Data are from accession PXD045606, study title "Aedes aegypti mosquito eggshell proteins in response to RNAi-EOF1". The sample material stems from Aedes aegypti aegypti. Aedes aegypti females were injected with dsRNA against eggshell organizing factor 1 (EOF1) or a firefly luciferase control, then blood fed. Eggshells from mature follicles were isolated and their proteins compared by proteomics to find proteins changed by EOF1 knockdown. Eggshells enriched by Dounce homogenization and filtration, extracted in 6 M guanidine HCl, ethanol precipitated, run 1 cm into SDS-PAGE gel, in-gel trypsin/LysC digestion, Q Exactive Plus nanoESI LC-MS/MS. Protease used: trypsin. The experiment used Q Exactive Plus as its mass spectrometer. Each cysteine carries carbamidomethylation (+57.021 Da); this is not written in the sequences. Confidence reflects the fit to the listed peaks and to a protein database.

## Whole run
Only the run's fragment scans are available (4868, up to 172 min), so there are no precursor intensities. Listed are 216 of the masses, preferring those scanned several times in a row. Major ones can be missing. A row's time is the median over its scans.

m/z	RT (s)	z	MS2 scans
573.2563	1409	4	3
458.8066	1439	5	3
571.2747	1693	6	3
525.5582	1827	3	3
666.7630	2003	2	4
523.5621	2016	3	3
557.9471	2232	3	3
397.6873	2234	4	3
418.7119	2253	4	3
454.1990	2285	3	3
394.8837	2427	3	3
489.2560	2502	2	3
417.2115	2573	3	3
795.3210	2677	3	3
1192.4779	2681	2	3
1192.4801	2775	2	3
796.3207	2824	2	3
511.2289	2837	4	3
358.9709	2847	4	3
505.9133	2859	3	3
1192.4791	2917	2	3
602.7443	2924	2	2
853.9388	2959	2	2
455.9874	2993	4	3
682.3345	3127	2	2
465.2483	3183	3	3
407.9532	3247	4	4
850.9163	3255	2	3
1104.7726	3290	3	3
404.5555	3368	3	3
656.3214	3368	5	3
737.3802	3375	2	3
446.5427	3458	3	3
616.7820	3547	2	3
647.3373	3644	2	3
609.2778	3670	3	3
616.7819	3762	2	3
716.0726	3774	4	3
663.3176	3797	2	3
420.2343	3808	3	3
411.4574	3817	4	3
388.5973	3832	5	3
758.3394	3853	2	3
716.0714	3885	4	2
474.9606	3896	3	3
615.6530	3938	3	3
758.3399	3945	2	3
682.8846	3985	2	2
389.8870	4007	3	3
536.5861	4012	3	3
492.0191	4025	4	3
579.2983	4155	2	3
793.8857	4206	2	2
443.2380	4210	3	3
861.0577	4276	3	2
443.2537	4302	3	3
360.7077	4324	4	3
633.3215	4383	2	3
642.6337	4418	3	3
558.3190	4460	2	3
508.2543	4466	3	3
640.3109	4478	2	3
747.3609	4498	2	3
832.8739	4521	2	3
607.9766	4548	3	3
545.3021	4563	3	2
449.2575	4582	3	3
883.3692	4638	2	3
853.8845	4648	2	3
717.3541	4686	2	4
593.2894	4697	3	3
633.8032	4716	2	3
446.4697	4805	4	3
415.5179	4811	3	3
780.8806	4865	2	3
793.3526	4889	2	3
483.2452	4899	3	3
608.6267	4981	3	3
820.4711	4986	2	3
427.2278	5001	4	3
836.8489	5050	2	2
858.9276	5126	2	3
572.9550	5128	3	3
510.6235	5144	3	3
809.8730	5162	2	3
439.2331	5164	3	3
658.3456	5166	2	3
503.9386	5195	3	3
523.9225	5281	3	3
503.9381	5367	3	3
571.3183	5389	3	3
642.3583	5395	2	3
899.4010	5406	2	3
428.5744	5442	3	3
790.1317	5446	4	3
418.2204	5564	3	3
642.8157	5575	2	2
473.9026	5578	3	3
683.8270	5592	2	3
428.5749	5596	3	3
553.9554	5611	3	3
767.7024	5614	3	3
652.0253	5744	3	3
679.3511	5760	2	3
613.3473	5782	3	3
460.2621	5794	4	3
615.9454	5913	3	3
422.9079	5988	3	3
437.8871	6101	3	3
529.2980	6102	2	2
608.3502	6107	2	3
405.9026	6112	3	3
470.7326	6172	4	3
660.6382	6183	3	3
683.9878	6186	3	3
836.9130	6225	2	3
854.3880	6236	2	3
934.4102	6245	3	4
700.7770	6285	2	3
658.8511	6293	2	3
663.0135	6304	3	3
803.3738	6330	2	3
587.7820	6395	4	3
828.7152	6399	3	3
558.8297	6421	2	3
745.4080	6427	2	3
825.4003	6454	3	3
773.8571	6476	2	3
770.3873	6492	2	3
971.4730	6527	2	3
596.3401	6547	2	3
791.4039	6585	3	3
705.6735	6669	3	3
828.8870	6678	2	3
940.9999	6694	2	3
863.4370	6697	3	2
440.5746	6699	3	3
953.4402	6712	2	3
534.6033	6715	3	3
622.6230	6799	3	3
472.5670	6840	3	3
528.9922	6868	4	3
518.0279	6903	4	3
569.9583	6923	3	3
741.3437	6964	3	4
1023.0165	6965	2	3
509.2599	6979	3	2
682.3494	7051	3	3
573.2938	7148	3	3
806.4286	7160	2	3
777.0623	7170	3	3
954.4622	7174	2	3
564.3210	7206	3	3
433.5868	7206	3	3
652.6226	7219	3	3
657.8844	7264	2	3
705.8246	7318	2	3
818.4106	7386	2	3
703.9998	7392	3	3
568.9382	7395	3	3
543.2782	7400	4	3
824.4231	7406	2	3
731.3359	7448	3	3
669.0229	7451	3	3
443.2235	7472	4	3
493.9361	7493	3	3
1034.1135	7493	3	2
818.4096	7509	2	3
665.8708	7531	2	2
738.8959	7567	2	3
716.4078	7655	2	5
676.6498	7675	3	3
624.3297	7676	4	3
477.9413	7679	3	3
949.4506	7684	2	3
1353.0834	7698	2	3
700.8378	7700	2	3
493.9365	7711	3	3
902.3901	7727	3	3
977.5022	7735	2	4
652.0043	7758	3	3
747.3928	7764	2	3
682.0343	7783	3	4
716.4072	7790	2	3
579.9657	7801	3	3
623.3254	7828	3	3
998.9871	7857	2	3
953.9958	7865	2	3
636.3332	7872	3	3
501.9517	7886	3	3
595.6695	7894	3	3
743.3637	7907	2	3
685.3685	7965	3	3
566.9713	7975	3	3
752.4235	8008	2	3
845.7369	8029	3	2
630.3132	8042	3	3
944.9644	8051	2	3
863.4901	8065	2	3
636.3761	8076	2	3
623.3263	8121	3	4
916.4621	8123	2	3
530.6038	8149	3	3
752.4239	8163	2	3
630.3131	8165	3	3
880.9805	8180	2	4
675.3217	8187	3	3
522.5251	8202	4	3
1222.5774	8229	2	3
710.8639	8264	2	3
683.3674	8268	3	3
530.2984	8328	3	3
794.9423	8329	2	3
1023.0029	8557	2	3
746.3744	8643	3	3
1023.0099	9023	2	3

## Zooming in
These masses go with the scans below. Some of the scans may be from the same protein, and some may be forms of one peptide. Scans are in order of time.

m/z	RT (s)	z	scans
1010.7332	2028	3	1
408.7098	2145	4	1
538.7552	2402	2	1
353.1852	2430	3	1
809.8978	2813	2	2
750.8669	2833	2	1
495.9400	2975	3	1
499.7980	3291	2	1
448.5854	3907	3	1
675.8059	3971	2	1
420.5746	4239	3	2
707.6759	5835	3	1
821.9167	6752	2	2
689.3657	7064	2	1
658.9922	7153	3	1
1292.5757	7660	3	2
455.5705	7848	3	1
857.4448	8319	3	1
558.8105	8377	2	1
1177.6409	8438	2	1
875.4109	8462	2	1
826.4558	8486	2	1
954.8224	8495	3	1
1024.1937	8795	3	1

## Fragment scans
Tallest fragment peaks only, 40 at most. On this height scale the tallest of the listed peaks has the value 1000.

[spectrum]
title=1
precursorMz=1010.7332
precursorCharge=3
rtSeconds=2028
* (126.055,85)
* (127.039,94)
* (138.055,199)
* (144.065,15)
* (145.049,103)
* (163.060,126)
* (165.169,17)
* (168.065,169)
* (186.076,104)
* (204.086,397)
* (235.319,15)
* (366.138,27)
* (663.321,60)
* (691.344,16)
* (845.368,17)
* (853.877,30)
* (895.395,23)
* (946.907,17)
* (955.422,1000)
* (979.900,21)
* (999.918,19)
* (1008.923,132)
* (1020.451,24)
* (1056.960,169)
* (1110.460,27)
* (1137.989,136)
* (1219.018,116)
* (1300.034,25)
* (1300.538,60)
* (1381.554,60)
Peptide call: NGSDGGHHHNGGSNDGGM(+15.99)SSDDARSETGSSK
ID confidence: uncertain, 60%
Protein: Homeobox protein engrailed-like (AaeL_AAEL014635, Q16FU2), if the peptide is right
Fragment matches: y26(2+) = 1300.538, y10-NH3 = 1020.451

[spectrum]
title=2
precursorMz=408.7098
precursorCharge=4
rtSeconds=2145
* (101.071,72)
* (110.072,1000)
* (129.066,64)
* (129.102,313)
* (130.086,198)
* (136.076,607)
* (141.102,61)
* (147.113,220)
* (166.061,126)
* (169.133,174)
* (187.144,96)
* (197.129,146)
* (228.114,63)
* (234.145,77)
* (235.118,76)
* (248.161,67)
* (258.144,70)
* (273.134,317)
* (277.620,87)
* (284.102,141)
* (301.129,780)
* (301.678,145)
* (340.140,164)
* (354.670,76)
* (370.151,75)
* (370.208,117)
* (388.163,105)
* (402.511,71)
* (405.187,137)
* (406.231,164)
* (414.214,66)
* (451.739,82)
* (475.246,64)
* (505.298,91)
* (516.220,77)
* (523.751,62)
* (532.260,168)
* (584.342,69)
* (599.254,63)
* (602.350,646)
Peptide call: HYSQTIYHPVGTTK
ID confidence: secure, 99%
Protein: Glucose-methanol-choline oxidoreductase N-terminal domain-containing protein (5563959, A0A1S4F6R2)
Fragment matches: y1 = 147.113, y2 = 248.161, y4 = 406.231, y5 = 505.298, y6 = 602.350, y6(2+) = 301.678, y7(2+) = 370.208, y8(2+) = 451.739, b2 = 301.129, b3 = 388.163, b4 = 516.220, y1-H2O = 129.102, y1-NH3 = 130.086, y6-H2O = 584.342, b3-H2O = 370.151, b5-H2O = 599.254, a2 = 273.134, internal-PV-CO = 169.133, internal-PV = 197.129, internal-HP = 235.118, internal-VGT = 258.144, internal-IYH = 414.214, imm(Q) = 101.071, imm(H) = 110.072, imm(Y) = 136.076

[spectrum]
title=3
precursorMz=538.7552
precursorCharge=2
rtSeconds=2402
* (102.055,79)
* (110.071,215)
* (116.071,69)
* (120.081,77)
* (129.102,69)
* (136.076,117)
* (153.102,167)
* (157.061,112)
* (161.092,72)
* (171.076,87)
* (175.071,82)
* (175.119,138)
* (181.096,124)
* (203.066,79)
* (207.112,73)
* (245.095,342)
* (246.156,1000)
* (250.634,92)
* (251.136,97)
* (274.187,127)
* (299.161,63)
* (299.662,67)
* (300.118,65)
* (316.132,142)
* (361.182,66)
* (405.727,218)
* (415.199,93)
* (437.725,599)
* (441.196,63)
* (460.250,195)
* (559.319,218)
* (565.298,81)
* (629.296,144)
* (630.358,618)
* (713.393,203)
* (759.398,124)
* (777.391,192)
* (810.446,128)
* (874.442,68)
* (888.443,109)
Peptide call: SDPM(+15.99)AVVDAR
ID confidence: secure, 99%
Protein: Glucose-methanol-choline oxidoreductase N-terminal domain-containing protein (5563959, A0A1S4F6R2)
Fragment matches: y1 = 175.119, y2 = 246.156, y3 = 361.182, y4 = 460.250, y5 = 559.319, y6 = 630.358, y7 = 777.391, y8 = 874.442, y8(2+) = 437.725, b2 = 203.066, b3 = 300.118, y7-CH4SO = 713.393, y8-CH4SO = 810.446, y8-CH4SO(2+) = 405.727, a2 = 175.071, internal-PM(+15.99) = 245.095, internal-PM(+15.99)A = 316.132, internal-PM(+15.99)AV = 415.199, internal-PM(+15.99)AVVD = 629.296

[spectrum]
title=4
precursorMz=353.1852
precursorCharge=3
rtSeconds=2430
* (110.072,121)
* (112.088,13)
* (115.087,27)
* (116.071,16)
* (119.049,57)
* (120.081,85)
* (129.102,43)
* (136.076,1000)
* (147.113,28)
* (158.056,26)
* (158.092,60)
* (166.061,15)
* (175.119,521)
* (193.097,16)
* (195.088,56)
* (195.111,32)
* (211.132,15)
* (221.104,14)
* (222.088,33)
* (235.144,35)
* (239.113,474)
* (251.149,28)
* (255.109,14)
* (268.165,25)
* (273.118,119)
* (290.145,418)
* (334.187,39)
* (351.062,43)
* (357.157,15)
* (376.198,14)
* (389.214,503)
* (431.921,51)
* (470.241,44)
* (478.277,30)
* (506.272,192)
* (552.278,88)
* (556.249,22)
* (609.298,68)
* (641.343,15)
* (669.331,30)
Peptide call: THLPGYVDR
ID confidence: secure, 99%
Protein: Peroxiredoxin-5 (AaeL_AAEL007135, A0A1S4FFM8)
Fragment matches: y1 = 175.119, y2 = 290.145, y3 = 389.214, y3(2+) = 195.111, y4 = 552.278, y5 = 609.298, b2 = 239.113, b5 = 506.272, b6 = 669.331, y1-NH3 = 158.092, y2-NH3 = 273.118, y8-NH3(2+) = 470.241, b2-H2O = 221.104, b3-H2O = 334.187, a5 = 478.277, a6 = 641.343, internal-HL = 251.149, internal-LPG = 268.165, imm(H) = 110.072, imm(R-NH3) = 112.088, imm(Y) = 136.076

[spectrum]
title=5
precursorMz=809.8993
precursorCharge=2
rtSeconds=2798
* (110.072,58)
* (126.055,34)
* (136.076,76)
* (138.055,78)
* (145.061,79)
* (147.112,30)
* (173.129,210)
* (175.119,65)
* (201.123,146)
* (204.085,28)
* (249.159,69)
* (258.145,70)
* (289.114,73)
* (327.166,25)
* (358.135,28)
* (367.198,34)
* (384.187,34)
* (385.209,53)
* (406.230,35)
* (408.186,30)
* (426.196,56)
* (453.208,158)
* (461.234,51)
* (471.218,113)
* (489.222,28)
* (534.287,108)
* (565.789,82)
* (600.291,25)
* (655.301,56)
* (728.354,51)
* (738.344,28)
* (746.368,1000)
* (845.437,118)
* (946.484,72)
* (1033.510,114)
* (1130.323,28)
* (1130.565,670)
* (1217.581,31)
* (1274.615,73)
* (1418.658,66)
Peptide call: SLGSGSPSTVPDQSTAK
ID confidence: secure, 99%
Protein: AAEL006102-PA (AaeL_AAEL006102, Q177L3)
Fragment matches: y1 = 147.112, y4 = 406.230, y5 = 534.287, y7 = 746.368, y8 = 845.437, y9 = 946.484, y10 = 1033.510, y11 = 1130.565, y11(2+) = 565.789, y12 = 1217.581, y13 = 1274.615, y15 = 1418.658, b2 = 201.123, b3 = 258.145, b6 = 489.222, y7-H2O = 728.354, y12-H2O(2+) = 600.291, b4-H2O = 327.166, b5-H2O = 384.187, b6-H2O = 471.218, b8-H2O = 655.301, a2 = 173.129, a6 = 461.234, internal-GS = 145.061, internal-GSGS = 289.114, internal-PSTV = 385.209

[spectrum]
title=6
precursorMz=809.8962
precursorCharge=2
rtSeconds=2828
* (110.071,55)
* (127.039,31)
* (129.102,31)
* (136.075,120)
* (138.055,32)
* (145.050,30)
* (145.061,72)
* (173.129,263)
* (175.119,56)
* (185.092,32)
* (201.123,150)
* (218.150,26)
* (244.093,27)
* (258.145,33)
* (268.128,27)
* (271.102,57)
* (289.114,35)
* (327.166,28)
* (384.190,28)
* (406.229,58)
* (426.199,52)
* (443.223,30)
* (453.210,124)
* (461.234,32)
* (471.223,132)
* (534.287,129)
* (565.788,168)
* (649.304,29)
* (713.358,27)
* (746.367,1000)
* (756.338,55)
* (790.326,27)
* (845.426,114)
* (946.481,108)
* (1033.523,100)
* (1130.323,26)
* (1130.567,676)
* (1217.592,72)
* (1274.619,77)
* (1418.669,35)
Same precursor as scan 5. Shared peaks include scan 5's y8, y9, y10, y11, y11(2+), y12, y13 and y15.
Peptide call: SLGSGSPSTVPDQSTAK
ID confidence: secure, 99%
Protein: AAEL006102-PA (AaeL_AAEL006102, Q177L3)
Fragment matches: y2 = 218.150, y4 = 406.229, y5 = 534.287, y7 = 746.367, y8 = 845.426, y9 = 946.481, y10 = 1033.523, y11 = 1130.567, y11(2+) = 565.788, y12 = 1217.592, y13 = 1274.619, y15 = 1418.669, b2 = 201.123, b3 = 258.145, y1-H2O = 129.102, b4-H2O = 327.166, b5-H2O = 384.190, b6-H2O = 471.223, a2 = 173.129, internal-GS = 145.061, internal-SP = 185.092, internal-DQ = 244.093, internal-GSGS = 289.114

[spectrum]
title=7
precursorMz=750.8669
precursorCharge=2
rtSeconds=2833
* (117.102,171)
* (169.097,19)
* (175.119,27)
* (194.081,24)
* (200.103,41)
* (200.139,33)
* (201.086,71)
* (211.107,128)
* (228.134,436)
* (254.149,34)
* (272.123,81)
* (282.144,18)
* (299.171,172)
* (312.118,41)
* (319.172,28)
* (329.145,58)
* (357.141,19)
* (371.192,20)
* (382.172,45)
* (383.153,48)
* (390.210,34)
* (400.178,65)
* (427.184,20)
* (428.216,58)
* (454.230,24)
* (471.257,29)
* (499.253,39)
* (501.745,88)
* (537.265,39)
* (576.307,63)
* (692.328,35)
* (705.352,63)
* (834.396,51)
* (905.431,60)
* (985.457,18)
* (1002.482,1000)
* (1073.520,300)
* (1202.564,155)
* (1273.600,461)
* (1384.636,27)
Peptide call: VQAEAPAEESVAGSR
ID confidence: secure, 99%
Protein: AAEL008449-PA (AaeL_AAEL008449, A0A1S4FJH8)
Fragment matches: y1 = 175.119, y3 = 319.172, y4 = 390.210, y6 = 576.307, y7 = 705.352, y8 = 834.396, y9 = 905.431, y10 = 1002.482, y10(2+) = 501.745, y11 = 1073.520, y11(2+) = 537.265, y12 = 1202.564, y13 = 1273.600, b2 = 228.134, b3 = 299.171, b4 = 428.216, b5 = 499.253, y10-NH3 = 985.457, y14-NH3 = 1384.636, y14-H2O(2+) = 692.328, b2-NH3 = 211.107, b3-NH3 = 282.144, a2 = 200.139, a5 = 471.257, internal-AP = 169.097, internal-QA = 200.103, internal-AE = 201.086, internal-AEA = 272.123, internal-QAE = 329.145, internal-PAEE = 427.184

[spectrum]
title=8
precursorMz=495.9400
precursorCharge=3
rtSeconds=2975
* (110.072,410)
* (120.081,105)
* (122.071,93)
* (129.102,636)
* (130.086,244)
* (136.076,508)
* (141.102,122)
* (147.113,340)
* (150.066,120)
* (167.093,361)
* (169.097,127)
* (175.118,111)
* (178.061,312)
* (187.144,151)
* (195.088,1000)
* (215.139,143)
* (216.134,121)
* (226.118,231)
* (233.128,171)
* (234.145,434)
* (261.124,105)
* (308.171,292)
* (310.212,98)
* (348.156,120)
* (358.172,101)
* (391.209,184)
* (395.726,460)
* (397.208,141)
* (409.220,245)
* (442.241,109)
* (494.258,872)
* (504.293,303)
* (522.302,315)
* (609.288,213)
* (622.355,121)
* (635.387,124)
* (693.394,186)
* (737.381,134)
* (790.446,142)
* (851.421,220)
Peptide call: GHLTLINKDPYSK
ID confidence: secure, 99%
Protein: Glucose-methanol-choline oxidoreductase N-terminal domain-containing protein (5563959, A0A1S4F6R2)
Fragment matches: y1 = 147.113, y2 = 234.145, y3 = 397.208, y4 = 494.258, y5 = 609.288, y6 = 737.381, y7 = 851.421, b2 = 195.088, b3 = 308.171, b4 = 409.220, b5 = 522.302, b6 = 635.387, y1-H2O = 129.102, y1-NH3 = 130.086, y2-H2O = 216.134, b4-H2O = 391.209, b5-H2O = 504.293, a2 = 167.093, internal-LT-CO = 187.144, internal-LT = 215.139, internal-PY-CO = 233.128, internal-PY = 261.124, internal-PYS = 348.156, internal-NKD = 358.172, imm(H) = 110.072, imm(Y) = 136.076

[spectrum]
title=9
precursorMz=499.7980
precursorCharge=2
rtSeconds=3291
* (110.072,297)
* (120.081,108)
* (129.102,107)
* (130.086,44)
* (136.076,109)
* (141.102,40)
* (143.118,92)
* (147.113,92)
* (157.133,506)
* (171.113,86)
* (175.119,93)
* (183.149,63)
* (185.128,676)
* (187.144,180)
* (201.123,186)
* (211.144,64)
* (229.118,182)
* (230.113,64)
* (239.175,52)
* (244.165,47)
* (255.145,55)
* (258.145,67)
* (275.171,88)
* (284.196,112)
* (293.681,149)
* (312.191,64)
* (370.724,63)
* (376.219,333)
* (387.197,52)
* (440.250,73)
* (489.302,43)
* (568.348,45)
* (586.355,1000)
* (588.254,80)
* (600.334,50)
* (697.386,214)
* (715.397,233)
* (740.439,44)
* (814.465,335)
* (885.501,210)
Peptide call: LAVEPITQK
ID confidence: secure, 99%
Protein: AAEL006102-PA (AaeL_AAEL006102, Q177L3)
Fragment matches: y1 = 147.113, y2 = 275.171, y3 = 376.219, y4 = 489.302, y5 = 586.355, y5(2+) = 293.681, y6 = 715.397, y7 = 814.465, y8 = 885.501, b2 = 185.128, b3 = 284.196, y1-H2O = 129.102, y1-NH3 = 130.086, y2-NH3 = 258.145, y5-H2O = 568.348, y6-H2O = 697.386, a2 = 157.133, internal-AV-CO = 143.118, internal-AV = 171.113, internal-PI-CO = 183.149, internal-VE-CO = 201.123, internal-PI = 211.144, internal-VE = 229.118, internal-TQ = 230.113, internal-PIT = 312.191, internal-PITQ = 440.250

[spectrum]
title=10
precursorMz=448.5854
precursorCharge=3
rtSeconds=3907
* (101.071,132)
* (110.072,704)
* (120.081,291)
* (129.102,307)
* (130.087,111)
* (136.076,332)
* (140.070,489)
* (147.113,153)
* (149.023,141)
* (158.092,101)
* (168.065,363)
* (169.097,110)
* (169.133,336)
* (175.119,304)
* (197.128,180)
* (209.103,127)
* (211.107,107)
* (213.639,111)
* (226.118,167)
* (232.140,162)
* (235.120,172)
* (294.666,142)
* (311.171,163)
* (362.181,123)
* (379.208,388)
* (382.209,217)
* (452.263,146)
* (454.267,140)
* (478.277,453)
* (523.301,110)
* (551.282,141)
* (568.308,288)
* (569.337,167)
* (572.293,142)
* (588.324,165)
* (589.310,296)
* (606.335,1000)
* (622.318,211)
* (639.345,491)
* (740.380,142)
Peptide call: KEPVNAVQVFGR
ID confidence: secure, 99%
Protein: Small ribosomal subunit protein uS9 (RpS16, P62251)
Fragment matches: y1 = 175.119, y2 = 232.140, y3 = 379.208, y4 = 478.277, y5 = 606.335, b4 = 454.267, b5 = 568.308, b6 = 639.345, y1-NH3 = 158.092, y3-NH3 = 362.181, y5-NH3 = 589.310, b3-H2O(2+) = 169.097, b5-NH3 = 551.282, b6-NH3 = 622.318, b6-H2O(2+) = 311.171, internal-PV-CO = 169.133, internal-PV = 197.128, internal-PVNA = 382.209, imm(Q) = 101.071, imm(F) = 120.081

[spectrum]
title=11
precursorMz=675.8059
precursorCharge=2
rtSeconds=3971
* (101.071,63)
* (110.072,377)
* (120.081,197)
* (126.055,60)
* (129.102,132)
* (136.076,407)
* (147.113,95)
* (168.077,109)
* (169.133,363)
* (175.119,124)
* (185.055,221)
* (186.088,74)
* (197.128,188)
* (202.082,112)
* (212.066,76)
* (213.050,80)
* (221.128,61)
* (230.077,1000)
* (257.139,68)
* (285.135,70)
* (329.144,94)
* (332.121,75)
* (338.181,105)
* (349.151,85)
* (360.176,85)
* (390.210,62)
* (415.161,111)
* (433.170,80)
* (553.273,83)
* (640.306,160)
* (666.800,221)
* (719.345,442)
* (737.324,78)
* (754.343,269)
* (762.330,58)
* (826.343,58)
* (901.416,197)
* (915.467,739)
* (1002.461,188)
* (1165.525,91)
Peptide call: QGYTFNSYTNR
ID confidence: secure, 99%
Protein: Uncharacterized protein (5579299, A0A1S4F236)
Fragment matches: y1 = 175.119, y3 = 390.210, y4 = 553.273, y5 = 640.306, y6 = 754.343, y7 = 901.416, y8 = 1002.461, y9 = 1165.525, b2 = 186.088, b3 = 349.151, y6-NH3 = 737.324, b2-H2O = 168.077, b3-NH3 = 332.121, b4-NH3 = 433.170, a1 = 101.071, p-H2O(2+) = 666.800, imm(F) = 120.081, imm(Y) = 136.076

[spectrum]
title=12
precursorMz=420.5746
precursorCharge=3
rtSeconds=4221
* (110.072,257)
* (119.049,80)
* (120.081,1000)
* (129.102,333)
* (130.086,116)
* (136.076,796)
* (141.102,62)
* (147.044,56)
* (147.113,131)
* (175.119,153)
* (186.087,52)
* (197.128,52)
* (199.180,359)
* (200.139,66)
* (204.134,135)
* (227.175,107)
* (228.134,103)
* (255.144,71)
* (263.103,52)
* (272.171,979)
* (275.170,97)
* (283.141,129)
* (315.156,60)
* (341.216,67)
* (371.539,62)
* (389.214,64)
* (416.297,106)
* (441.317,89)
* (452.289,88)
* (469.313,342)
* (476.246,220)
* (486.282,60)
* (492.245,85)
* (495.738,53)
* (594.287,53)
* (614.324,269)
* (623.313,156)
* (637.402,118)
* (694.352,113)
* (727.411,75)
Peptide call: KLNIPAFSNAGK
ID confidence: secure, 99%
Protein: AAEL006102-PA (AaeL_AAEL006102, Q177L3)
Fragment matches: y1 = 147.113, y2 = 204.134, y3 = 275.170, y4 = 389.214, y5 = 476.246, y6 = 623.313, y7 = 694.352, b4 = 469.313, b6 = 637.402, y1-H2O = 129.102, y1-NH3 = 130.086, b4-NH3 = 452.289, a4 = 441.317, internal-LNI = 341.216, imm(F) = 120.081

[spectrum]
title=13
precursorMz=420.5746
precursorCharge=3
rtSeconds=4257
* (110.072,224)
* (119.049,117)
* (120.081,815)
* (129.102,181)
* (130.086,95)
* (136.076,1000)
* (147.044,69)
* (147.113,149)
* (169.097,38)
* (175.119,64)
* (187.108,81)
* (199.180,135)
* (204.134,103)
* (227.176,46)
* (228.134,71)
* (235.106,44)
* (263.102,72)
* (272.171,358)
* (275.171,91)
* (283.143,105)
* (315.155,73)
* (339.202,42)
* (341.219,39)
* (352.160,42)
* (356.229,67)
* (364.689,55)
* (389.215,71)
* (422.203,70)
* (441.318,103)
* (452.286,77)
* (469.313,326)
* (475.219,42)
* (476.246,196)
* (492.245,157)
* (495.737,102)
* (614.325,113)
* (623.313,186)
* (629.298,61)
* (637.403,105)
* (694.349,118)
Same precursor as scan 12. Recurring here: that scan's b6, y1, y2, y3, y4, y5, y6 and y7.
Peptide call: KLNIPAFSNAGK
ID confidence: secure, 99%
Protein: AAEL006102-PA (AaeL_AAEL006102, Q177L3)
Fragment matches: y1 = 147.113, y2 = 204.134, y3 = 275.171, y4 = 389.215, y5 = 476.246, y6 = 623.313, y7 = 694.349, b3 = 356.229, b4 = 469.313, b6 = 637.403, y1-H2O = 129.102, y1-NH3 = 130.086, y2-NH3 = 187.108, b3-NH3 = 339.202, b4-NH3 = 452.286, a4 = 441.318, internal-PA = 169.097, internal-LN = 228.134, internal-FS = 235.106, internal-LNI = 341.219, imm(F) = 120.081

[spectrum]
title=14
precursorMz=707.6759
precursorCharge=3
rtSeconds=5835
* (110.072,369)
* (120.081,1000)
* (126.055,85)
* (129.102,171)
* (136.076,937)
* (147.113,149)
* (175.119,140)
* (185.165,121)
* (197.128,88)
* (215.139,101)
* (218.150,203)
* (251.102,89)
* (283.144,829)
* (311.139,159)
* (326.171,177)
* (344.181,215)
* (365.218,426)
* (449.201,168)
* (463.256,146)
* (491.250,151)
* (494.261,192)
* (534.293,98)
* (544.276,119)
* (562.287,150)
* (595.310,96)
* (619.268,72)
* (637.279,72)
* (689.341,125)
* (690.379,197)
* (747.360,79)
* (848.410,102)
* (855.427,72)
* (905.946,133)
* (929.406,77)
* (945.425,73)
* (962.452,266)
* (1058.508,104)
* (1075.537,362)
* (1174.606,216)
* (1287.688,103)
Peptide call: FYTGDSYLVLNTNEDKNK
ID confidence: secure, 99%
Protein: AAEL006102-PA (AaeL_AAEL006102, Q177L3)
Fragment matches: y1 = 147.113, y6 = 747.360, y7 = 848.410, y8 = 962.452, y9 = 1075.537, y10 = 1174.606, y11 = 1287.688, y15(2+) = 855.427, y16(2+) = 905.946, b2 = 311.139, y1-H2O = 129.102, y8-NH3 = 945.425, y9-NH3 = 1058.508, b8-H2O = 929.406, a2 = 283.144, internal-SY = 251.102, internal-SYLV = 463.256, imm(F) = 120.081, imm(Y) = 136.076

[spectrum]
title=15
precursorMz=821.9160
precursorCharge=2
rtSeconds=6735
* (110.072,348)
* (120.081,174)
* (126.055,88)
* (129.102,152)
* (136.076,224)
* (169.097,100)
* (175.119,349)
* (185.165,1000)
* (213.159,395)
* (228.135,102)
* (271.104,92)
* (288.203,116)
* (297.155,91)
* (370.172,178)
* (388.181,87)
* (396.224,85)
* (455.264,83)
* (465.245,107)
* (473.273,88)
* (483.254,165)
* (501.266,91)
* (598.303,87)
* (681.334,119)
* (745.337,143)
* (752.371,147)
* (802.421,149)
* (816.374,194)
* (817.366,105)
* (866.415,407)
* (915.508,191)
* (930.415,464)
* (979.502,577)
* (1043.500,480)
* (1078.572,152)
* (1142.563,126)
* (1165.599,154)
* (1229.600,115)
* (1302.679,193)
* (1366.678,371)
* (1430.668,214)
Peptide call: VLGGSSVLNAM(+15.99)M(+15.99)YIR
ID confidence: secure, 99%
Protein: Glucose-methanol-choline oxidoreductase N-terminal domain-containing protein (5563959, A0A1S4F6R2)
Fragment matches: y1 = 175.119, y2 = 288.203, y4 = 598.303, y5 = 745.337, y6 = 816.374, y7 = 930.415, y8 = 1043.500, y9 = 1142.563, y10 = 1229.600, y13 = 1430.668, b2 = 213.159, b6 = 501.266, y5-CH4SO = 681.334, y6-CH4SO = 752.371, y7-CH4SO = 866.415, y8-CH4SO = 979.502, y9-CH4SO = 1078.572, y10-CH4SO = 1165.599, y13-CH4SO = 1366.678, b5-H2O = 396.224, b6-H2O = 483.254, a2 = 185.165, a6 = 473.273, internal-LN = 228.135, imm(Y) = 136.076

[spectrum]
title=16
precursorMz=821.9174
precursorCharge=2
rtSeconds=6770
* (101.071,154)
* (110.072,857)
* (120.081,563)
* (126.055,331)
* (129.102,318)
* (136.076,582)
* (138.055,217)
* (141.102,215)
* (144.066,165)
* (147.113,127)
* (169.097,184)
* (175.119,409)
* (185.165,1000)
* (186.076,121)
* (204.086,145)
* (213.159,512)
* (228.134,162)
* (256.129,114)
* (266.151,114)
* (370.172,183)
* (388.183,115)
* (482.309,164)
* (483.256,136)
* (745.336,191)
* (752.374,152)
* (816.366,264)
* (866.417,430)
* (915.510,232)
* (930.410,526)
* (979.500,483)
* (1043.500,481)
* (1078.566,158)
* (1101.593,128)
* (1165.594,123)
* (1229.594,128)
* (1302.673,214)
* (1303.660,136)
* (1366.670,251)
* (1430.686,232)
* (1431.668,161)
The same precursor as scan 15. The peaks in common include that scan's b2, y1, y5, y6, y7, y8, y10 and y13.
Peptide call: VLGGSSVLNAM(+15.99)M(+15.99)YIR
ID confidence: secure, 99%
Protein: Glucose-methanol-choline oxidoreductase N-terminal domain-containing protein (5563959, A0A1S4F6R2)
Fragment matches: y1 = 175.119, y5 = 745.336, y6 = 816.366, y7 = 930.410, y8 = 1043.500, y10 = 1229.594, y13 = 1430.686, b2 = 213.159, y6-CH4SO = 752.374, y7-CH4SO = 866.417, y8-CH4SO = 979.500, y9-CH4SO = 1078.566, y10-CH4SO = 1165.594, y13-CH4SO = 1366.670, b6-H2O = 483.256, a2 = 185.165, internal-LGG = 228.134, imm(Y) = 136.076

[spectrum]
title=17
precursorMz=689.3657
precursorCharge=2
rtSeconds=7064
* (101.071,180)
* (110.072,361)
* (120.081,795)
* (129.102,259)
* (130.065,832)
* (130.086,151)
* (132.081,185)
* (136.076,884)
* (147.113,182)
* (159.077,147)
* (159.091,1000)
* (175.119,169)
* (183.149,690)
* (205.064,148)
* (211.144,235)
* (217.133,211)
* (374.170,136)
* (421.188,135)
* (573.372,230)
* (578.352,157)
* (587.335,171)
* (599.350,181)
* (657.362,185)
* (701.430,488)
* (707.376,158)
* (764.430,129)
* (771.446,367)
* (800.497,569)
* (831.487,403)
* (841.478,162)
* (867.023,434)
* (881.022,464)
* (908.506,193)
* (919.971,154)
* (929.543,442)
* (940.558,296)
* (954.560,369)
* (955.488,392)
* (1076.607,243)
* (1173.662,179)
Peptide call: M(+15.99)GPFEVQATLLR
ID confidence: secure, 99%
Protein: Glucose-methanol-choline oxidoreductase N-terminal domain-containing protein (5563959, A0A1S4F6R2)
Fragment matches: y1 = 175.119, y5 = 573.372, y6 = 701.430, y7 = 800.497, y8 = 929.543, y9 = 1076.607, y10 = 1173.662, y10(2+) = 587.335, b2 = 205.064, p-CH4SO(2+) = 657.362, internal-PFE = 374.170, imm(Q) = 101.071, imm(F) = 120.081

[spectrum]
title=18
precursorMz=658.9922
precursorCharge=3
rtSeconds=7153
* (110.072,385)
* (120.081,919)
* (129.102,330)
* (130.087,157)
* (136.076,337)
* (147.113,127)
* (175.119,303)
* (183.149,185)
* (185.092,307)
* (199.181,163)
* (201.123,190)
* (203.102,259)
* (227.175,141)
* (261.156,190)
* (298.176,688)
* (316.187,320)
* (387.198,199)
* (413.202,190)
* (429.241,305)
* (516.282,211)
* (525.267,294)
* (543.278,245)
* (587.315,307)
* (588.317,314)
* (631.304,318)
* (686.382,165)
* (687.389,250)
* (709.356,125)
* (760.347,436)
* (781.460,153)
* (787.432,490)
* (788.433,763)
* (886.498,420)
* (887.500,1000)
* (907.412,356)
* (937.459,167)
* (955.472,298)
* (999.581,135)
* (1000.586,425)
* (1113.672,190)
Peptide call: EGDKIPSIDLFEDSPANK
ID confidence: secure, 99%
Protein: Peroxiredoxin-5 (AaeL_AAEL007135, A0A1S4FFM8)
Fragment matches: y1 = 147.113, y2 = 261.156, y4 = 429.241, y5 = 516.282, y6 = 631.304, y7 = 760.347, y8 = 907.412, b5 = 543.278, b9 = 955.472, y1-H2O = 129.102, y1-NH3 = 130.087, b5-H2O = 525.267, b7-H2O = 709.356, b9-H2O = 937.459, internal-IPS = 298.176, internal-PSID = 413.202, imm(F) = 120.081
Probably co-isolated: TTLIVTVSLPDR (2+), giving y1 = 175.119, b2 = 203.102, b3 = 316.187, y3 = 387.198, y5 = 587.315, y6 = 686.382, y7 = 787.432, y8 = 886.498, y9 = 999.581

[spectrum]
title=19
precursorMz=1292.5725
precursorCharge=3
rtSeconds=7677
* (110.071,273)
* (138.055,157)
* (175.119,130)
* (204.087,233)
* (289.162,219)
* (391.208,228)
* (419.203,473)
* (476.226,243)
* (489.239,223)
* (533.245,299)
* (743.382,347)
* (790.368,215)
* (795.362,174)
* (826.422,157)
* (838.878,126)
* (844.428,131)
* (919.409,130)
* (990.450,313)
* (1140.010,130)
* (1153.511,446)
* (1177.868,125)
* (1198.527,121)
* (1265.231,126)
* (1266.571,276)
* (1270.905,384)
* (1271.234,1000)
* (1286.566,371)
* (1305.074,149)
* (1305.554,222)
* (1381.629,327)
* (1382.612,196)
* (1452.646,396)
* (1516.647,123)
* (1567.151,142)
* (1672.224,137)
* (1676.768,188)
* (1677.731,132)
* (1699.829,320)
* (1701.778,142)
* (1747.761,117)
Peptide call: QAVHGGPITGEMEYQSVENTASHADIYAETAEAENR
ID confidence: probable, 90%
Protein: Closca (5567452, A0A1S4EXE0)
Fragment matches: y1 = 175.119, y2 = 289.162, y4 = 489.239, y7 = 790.368, y8 = 919.409, y9 = 990.450, y10 = 1153.511, y12 = 1381.629, y13 = 1452.646, y14(2+) = 795.362, y15 = 1676.768, y15(2+) = 838.878, y16 = 1747.761, b4-NH3 = 419.203, b5-NH3 = 476.226, b6-NH3 = 533.245, b8-NH3 = 743.382, b9-NH3 = 844.428, p-H2O(3+) = 1286.566, imm(H) = 110.071

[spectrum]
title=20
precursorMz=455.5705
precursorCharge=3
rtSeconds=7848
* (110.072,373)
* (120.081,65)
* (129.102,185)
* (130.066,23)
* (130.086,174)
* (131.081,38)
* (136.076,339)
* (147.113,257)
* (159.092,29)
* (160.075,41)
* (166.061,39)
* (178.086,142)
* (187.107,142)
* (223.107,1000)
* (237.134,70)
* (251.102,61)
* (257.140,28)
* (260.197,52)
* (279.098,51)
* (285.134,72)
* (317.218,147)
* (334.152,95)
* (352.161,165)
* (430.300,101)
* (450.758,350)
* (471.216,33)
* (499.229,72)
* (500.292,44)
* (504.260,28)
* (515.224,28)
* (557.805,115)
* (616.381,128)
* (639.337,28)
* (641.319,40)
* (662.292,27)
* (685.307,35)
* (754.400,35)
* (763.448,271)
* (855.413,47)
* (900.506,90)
Peptide call: SYDVHFWLGLK
ID confidence: secure, 99%
Protein: AAEL006102-PA (AaeL_AAEL006102, Q177L3)
Fragment matches: y1 = 147.113, y2 = 260.197, y3 = 317.218, y4 = 430.300, y5 = 616.381, y6 = 763.448, y7 = 900.506, y7(2+) = 450.758, y8(2+) = 500.292, y9(2+) = 557.805, y10(2+) = 639.337, b2 = 251.102, y1-H2O = 129.102, y1-NH3 = 130.086, a2 = 223.107, internal-VH = 237.134, internal-HF-CO = 257.140, internal-YD = 279.098, internal-HF = 285.134, internal-FW = 334.152, internal-DVH = 352.161, internal-HFW = 471.216, internal-DVHF = 499.229, internal-FWLG = 504.260, internal-YDVH = 515.224, imm(H) = 110.072, imm(F) = 120.081, imm(Y) = 136.076, imm(W) = 159.092

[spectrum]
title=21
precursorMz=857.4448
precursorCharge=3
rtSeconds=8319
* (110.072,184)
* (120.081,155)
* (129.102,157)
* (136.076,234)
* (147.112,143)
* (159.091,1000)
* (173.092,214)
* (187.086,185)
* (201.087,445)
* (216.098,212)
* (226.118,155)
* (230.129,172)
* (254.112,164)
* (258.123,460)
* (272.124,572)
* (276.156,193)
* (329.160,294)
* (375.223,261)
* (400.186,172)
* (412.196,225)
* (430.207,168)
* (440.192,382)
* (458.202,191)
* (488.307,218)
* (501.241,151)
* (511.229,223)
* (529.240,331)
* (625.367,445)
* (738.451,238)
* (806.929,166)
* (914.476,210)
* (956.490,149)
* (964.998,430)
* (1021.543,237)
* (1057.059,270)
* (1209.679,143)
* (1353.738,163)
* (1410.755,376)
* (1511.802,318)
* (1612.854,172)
Peptide call: EAAWAITNTTTGGSTEQIIHLVEK
ID confidence: secure, 99%
Protein: Importin subunit alpha (AaeL_AAEL012960, A0A1S4FXR6)
Fragment matches: y1 = 147.112, y2 = 276.156, y3 = 375.223, y4 = 488.307, y5 = 625.367, y6 = 738.451, y10 = 1209.679, y12 = 1353.738, y13 = 1410.755, y14 = 1511.802, y15 = 1612.854, y15(2+) = 806.929, y17(2+) = 914.476, y18(2+) = 964.998, y19(2+) = 1021.543, y20(2+) = 1057.059, b2 = 201.087, b3 = 272.124, b4 = 458.202, b5 = 529.240, y1-H2O = 129.102, y18-NH3(2+) = 956.490, b3-H2O = 254.112, b4-H2O = 440.192, b5-H2O = 511.229, a2 = 173.092, a4 = 430.207, a5 = 501.241, internal-TN = 216.098, internal-AW-CO = 230.129, internal-AW = 258.123, internal-AAW = 329.160, imm(H) = 110.072, imm(W) = 159.091

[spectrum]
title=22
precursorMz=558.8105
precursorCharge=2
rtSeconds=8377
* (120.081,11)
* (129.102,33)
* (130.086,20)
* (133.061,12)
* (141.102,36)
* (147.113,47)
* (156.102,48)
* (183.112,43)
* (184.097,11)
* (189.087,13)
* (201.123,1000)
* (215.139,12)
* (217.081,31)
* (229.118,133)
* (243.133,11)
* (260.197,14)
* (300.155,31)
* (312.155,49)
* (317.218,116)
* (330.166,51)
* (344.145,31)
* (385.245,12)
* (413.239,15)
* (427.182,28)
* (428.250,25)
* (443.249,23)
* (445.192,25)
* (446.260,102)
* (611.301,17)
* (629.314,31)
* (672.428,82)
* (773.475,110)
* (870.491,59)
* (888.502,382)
Peptide call: DIDTLIEGLK
ID confidence: secure, 99%
Protein: Glucose-methanol-choline oxidoreductase N-terminal domain-containing protein (5563959, A0A1S4F6R2)
Fragment matches: y1 = 147.113, y2 = 260.197, y3 = 317.218, y4 = 446.260, y6 = 672.428, y7 = 773.475, y8 = 888.502, b2 = 229.118, b3 = 344.145, b4 = 445.192, y1-H2O = 129.102, y1-NH3 = 130.086, y4-H2O = 428.250, y8-H2O = 870.491, b4-H2O = 427.182, a2 = 201.123, internal-DT-CO = 189.087, internal-TL = 215.139, internal-DT = 217.081, internal-IE = 243.133, internal-IEG = 300.155, internal-IDT-H2O = 312.155, internal-IDT = 330.166, internal-LIEG = 413.239, internal-IDTL = 443.249

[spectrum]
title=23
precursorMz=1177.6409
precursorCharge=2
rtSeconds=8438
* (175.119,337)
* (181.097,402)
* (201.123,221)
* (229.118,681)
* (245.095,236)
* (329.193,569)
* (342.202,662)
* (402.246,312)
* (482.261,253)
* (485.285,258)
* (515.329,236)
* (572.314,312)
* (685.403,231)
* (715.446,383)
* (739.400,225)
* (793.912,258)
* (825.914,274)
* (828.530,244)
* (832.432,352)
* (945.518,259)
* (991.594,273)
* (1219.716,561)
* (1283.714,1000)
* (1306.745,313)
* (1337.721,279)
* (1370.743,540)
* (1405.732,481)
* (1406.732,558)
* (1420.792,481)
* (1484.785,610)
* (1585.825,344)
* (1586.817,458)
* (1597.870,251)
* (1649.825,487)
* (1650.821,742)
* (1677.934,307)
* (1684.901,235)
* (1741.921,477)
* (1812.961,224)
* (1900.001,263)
Peptide call: EVILSAGSLNSPQLLM(+15.99)LSGVGPR
ID confidence: secure, 99%
Protein: Glucose-methanol-choline oxidoreductase N-terminal domain-containing protein (5563959, A0A1S4F6R2)
Fragment matches: y1 = 175.119, y3 = 329.193, y5 = 485.285, y6 = 572.314, y7 = 685.403, y8 = 832.432, y9 = 945.518, y12 = 1283.714, y13 = 1370.743, y14 = 1484.785, y15 = 1597.870, y16 = 1684.901, y17 = 1741.921, y18 = 1812.961, y19 = 1900.001, b2 = 229.118, b3 = 342.202, y12-CH4SO = 1219.716, y13-CH4SO = 1306.745, y14-CH4SO = 1420.792, y17-CH4SO = 1677.934, b8-H2O = 739.400, a2 = 201.123

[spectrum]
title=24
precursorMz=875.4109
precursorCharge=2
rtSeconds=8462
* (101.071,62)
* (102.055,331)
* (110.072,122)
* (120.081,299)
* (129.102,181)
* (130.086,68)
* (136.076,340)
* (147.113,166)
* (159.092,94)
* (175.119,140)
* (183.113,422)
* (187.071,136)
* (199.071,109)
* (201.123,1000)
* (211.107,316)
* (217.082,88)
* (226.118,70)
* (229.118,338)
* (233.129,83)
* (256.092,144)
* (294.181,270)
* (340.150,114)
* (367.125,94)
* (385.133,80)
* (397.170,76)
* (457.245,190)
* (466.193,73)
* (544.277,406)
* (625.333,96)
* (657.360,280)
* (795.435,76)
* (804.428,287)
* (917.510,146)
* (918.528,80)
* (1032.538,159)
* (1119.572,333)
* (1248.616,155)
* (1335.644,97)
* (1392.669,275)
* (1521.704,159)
Peptide call: EVEGSESDLFLSYFK
ID confidence: secure, 99%
Protein: AAEL006102-PA (AaeL_AAEL006102, Q177L3)
Fragment matches: y1 = 147.113, y2 = 294.181, y3 = 457.245, y4 = 544.277, y5 = 657.360, y6 = 804.428, y7 = 917.510, y8 = 1032.538, y9 = 1119.572, y10 = 1248.616, y11 = 1335.644, y12 = 1392.669, y13 = 1521.704, b2 = 229.118, y1-H2O = 129.102, y1-NH3 = 130.086, b2-H2O = 211.107, b3-H2O = 340.150, b4-H2O = 397.170, a1 = 102.055, a2 = 201.123, internal-EG = 187.071, internal-SE-H2O = 199.071, internal-SE = 217.082, imm(F) = 120.081, imm(Y) = 136.076

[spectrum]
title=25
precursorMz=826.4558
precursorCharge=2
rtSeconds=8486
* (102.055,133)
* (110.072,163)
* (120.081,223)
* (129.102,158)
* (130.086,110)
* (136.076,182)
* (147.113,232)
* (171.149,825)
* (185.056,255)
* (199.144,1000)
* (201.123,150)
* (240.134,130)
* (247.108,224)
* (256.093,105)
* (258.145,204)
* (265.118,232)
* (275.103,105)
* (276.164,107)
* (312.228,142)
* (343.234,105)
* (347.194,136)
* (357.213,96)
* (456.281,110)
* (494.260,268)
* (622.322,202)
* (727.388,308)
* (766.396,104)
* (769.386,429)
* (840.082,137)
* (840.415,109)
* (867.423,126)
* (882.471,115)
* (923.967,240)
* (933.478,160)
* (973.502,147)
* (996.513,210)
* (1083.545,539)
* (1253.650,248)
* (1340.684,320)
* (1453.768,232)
Peptide call: VVLSGISNIFQFAEK
ID confidence: secure, 99%
Protein: Importin subunit alpha (AaeL_AAEL012960, A0A1S4FXR6)
Fragment matches: y1 = 147.113, y3 = 347.194, y4 = 494.260, y5 = 622.322, y6 = 769.386, y7 = 882.471, y8 = 996.513, y9 = 1083.545, y11 = 1253.650, y12 = 1340.684, y13 = 1453.768, y13(2+) = 727.388, b2 = 199.144, b3 = 312.228, b5 = 456.281, y1-H2O = 129.102, y1-NH3 = 130.086, y2-H2O = 258.145, a2 = 171.149, internal-LS = 201.123, internal-VLSG = 357.213, imm(E) = 102.055, imm(F) = 120.081

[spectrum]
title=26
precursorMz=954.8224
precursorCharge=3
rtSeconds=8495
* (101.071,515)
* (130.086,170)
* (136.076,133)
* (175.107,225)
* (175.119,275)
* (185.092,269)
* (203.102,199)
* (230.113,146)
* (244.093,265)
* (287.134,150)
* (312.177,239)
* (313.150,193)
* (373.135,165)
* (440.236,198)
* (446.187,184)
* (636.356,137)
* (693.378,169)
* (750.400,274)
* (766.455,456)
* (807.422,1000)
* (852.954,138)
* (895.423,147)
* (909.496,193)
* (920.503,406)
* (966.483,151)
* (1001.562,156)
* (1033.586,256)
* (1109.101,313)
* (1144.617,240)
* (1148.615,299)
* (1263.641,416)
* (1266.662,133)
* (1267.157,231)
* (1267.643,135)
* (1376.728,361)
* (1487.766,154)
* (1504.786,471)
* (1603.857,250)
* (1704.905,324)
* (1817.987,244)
Peptide call: TTQDEAGSAAILTVQLDDLLGGGPVQHR
ID confidence: secure, 99%
Protein: AAEL006102-PA (AaeL_AAEL006102, Q177L3)
Fragment matches: y1 = 175.119, y2 = 312.177, y3 = 440.236, y5 = 636.356, y6 = 693.378, y7 = 750.400, y8 = 807.422, y9 = 920.503, y10 = 1033.586, y11 = 1148.615, y12 = 1263.641, y13 = 1376.728, y14 = 1504.786, y15 = 1603.857, y16 = 1704.905, y16(2+) = 852.954, y17 = 1817.987, y17(2+) = 909.496, y19(2+) = 1001.562, y22(2+) = 1109.101, y23(2+) = 1144.617, y25(2+) = 1266.662, b2 = 203.102, b4 = 446.187, y14-NH3 = 1487.766, b2-H2O = 185.092, b3-H2O = 313.150, a2 = 175.107, internal-TQ = 230.113, internal-QD = 244.093, internal-AGSA = 287.134, internal-QDE = 373.135, imm(Q) = 101.071, y25(2+) 13C = 1267.157

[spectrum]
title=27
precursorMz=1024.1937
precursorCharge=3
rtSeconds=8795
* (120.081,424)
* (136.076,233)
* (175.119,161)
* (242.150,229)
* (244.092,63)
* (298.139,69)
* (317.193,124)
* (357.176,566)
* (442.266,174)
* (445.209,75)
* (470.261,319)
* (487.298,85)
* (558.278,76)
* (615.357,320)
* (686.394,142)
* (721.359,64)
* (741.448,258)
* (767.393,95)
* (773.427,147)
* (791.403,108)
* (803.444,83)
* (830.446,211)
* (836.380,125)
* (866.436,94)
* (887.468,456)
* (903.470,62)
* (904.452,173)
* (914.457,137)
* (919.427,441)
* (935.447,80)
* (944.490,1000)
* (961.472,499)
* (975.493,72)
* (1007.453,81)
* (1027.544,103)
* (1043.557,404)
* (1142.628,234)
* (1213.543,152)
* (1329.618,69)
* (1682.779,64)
Peptide call: IQDIPAEFIYDVYDFVVVGGGSAGAAVAAR
ID confidence: probable, 90%
Protein: Glucose-methanol-choline oxidoreductase N-terminal domain-containing protein (5563959, A0A1S4F6R2)
Fragment matches: y1 = 175.119, y3 = 317.193, y5 = 487.298, y7 = 615.357, y8 = 686.394, y9 = 773.427, y10 = 830.446, y11 = 887.468, y12 = 944.490, y13 = 1043.557, y14 = 1142.628, b2 = 242.150, b3 = 357.176, b4 = 470.261, b7 = 767.393, b8 = 914.457, b9 = 1027.544, b14 = 1682.779, a4 = 442.266, internal-QD = 244.092, internal-PAE = 298.139, internal-PAEF = 445.209, internal-PAEFIY = 721.359, imm(F) = 120.081, imm(Y) = 136.076

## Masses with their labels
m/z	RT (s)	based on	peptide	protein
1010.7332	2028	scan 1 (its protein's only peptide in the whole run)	NGSDGGHHHNGGSNDGGM(+15.99)SSDDARSETGSSK (uncertain)	Homeobox protein engrailed-like (Q16FU2), if the peptide is right (rests on one peptide)
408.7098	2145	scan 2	HYSQTIYHPVGTTK	Glucose-methanol-choline oxidoreductase N-terminal domain-containing protein (A0A1S4F6R2)
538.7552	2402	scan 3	SDPM(+15.99)AVVDAR	Glucose-methanol-choline oxidoreductase N-terminal domain-containing protein (A0A1S4F6R2)
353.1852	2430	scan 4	THLPGYVDR	Peroxiredoxin-5 (A0A1S4FFM8)
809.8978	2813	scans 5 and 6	SLGSGSPSTVPDQSTAK	AAEL006102-PA (Q177L3)
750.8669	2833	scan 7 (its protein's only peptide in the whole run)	VQAEAPAEESVAGSR	AAEL008449-PA (A0A1S4FJH8) (rests on one peptide)
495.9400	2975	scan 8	GHLTLINKDPYSK	Glucose-methanol-choline oxidoreductase N-terminal domain-containing protein (A0A1S4F6R2)
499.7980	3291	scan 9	LAVEPITQK	AAEL006102-PA (Q177L3)
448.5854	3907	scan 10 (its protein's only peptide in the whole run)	KEPVNAVQVFGR	RpS16 (rests on one peptide)
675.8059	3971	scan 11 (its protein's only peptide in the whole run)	QGYTFNSYTNR	Uncharacterized protein (A0A1S4F236) (rests on one peptide)
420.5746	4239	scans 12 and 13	KLNIPAFSNAGK	AAEL006102-PA (Q177L3)
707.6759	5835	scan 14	FYTGDSYLVLNTNEDKNK	AAEL006102-PA (Q177L3)
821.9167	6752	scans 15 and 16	VLGGSSVLNAM(+15.99)M(+15.99)YIR	Glucose-methanol-choline oxidoreductase N-terminal domain-containing protein (A0A1S4F6R2)
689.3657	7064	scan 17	M(+15.99)GPFEVQATLLR	Glucose-methanol-choline oxidoreductase N-terminal domain-containing protein (A0A1S4F6R2)
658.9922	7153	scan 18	EGDKIPSIDLFEDSPANK	Peroxiredoxin-5 (A0A1S4FFM8)
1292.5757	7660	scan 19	QAVHGGPITGEMEYQSVENTASHADIYAETAEAENR	Closca (A0A1S4EXE0)
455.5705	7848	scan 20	SYDVHFWLGLK	AAEL006102-PA (Q177L3)
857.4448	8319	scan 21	EAAWAITNTTTGGSTEQIIHLVEK	Importin subunit alpha (A0A1S4FXR6)
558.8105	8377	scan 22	DIDTLIEGLK	Glucose-methanol-choline oxidoreductase N-terminal domain-containing protein (A0A1S4F6R2)
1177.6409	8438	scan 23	EVILSAGSLNSPQLLM(+15.99)LSGVGPR	Glucose-methanol-choline oxidoreductase N-terminal domain-containing protein (A0A1S4F6R2)
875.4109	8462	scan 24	EVEGSESDLFLSYFK	AAEL006102-PA (Q177L3)
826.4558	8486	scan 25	VVLSGISNIFQFAEK	Importin subunit alpha (A0A1S4FXR6)
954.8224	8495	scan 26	TTQDEAGSAAILTVQLDDLLGGGPVQHR	AAEL006102-PA (Q177L3)
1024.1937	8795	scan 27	IQDIPAEFIYDVYDFVVVGGGSAGAAVAAR	Glucose-methanol-choline oxidoreductase N-terminal domain-containing protein (A0A1S4F6R2)

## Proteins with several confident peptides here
- Scans 2, 3, 8, 15, 16, 17, 22, 23 and 27: 8 peptides of Glucose-methanol-choline oxidoreductase N-terminal domain-containing protein (5563959, A0A1S4F6R2). These scans cover residues 1-12, 45-74, 138-152, 307-329, 476-488, 501-510, 552-565 and 570-579 of its 644 residues.
- Scans 4 and 18: 2 peptides of Peroxiredoxin-5 (AaeL_AAEL007135, A0A1S4FFM8). These scans cover residues 42-59 and 87-95 of its 193 residues.
- Scans 5, 6, 9, 12, 13, 14, 20, 24 and 26: 7 peptides of AAEL006102-PA (AaeL_AAEL006102, Q177L3). These scans cover residues 30-41, 66-83, 86-139, 253-269 and 295-303 of its 389 residues.
- Scans 21 and 25: 2 peptides of Importin subunit alpha (AaeL_AAEL012960, A0A1S4FXR6). These scans cover residues 391-414 and 435-449 of its 526 residues.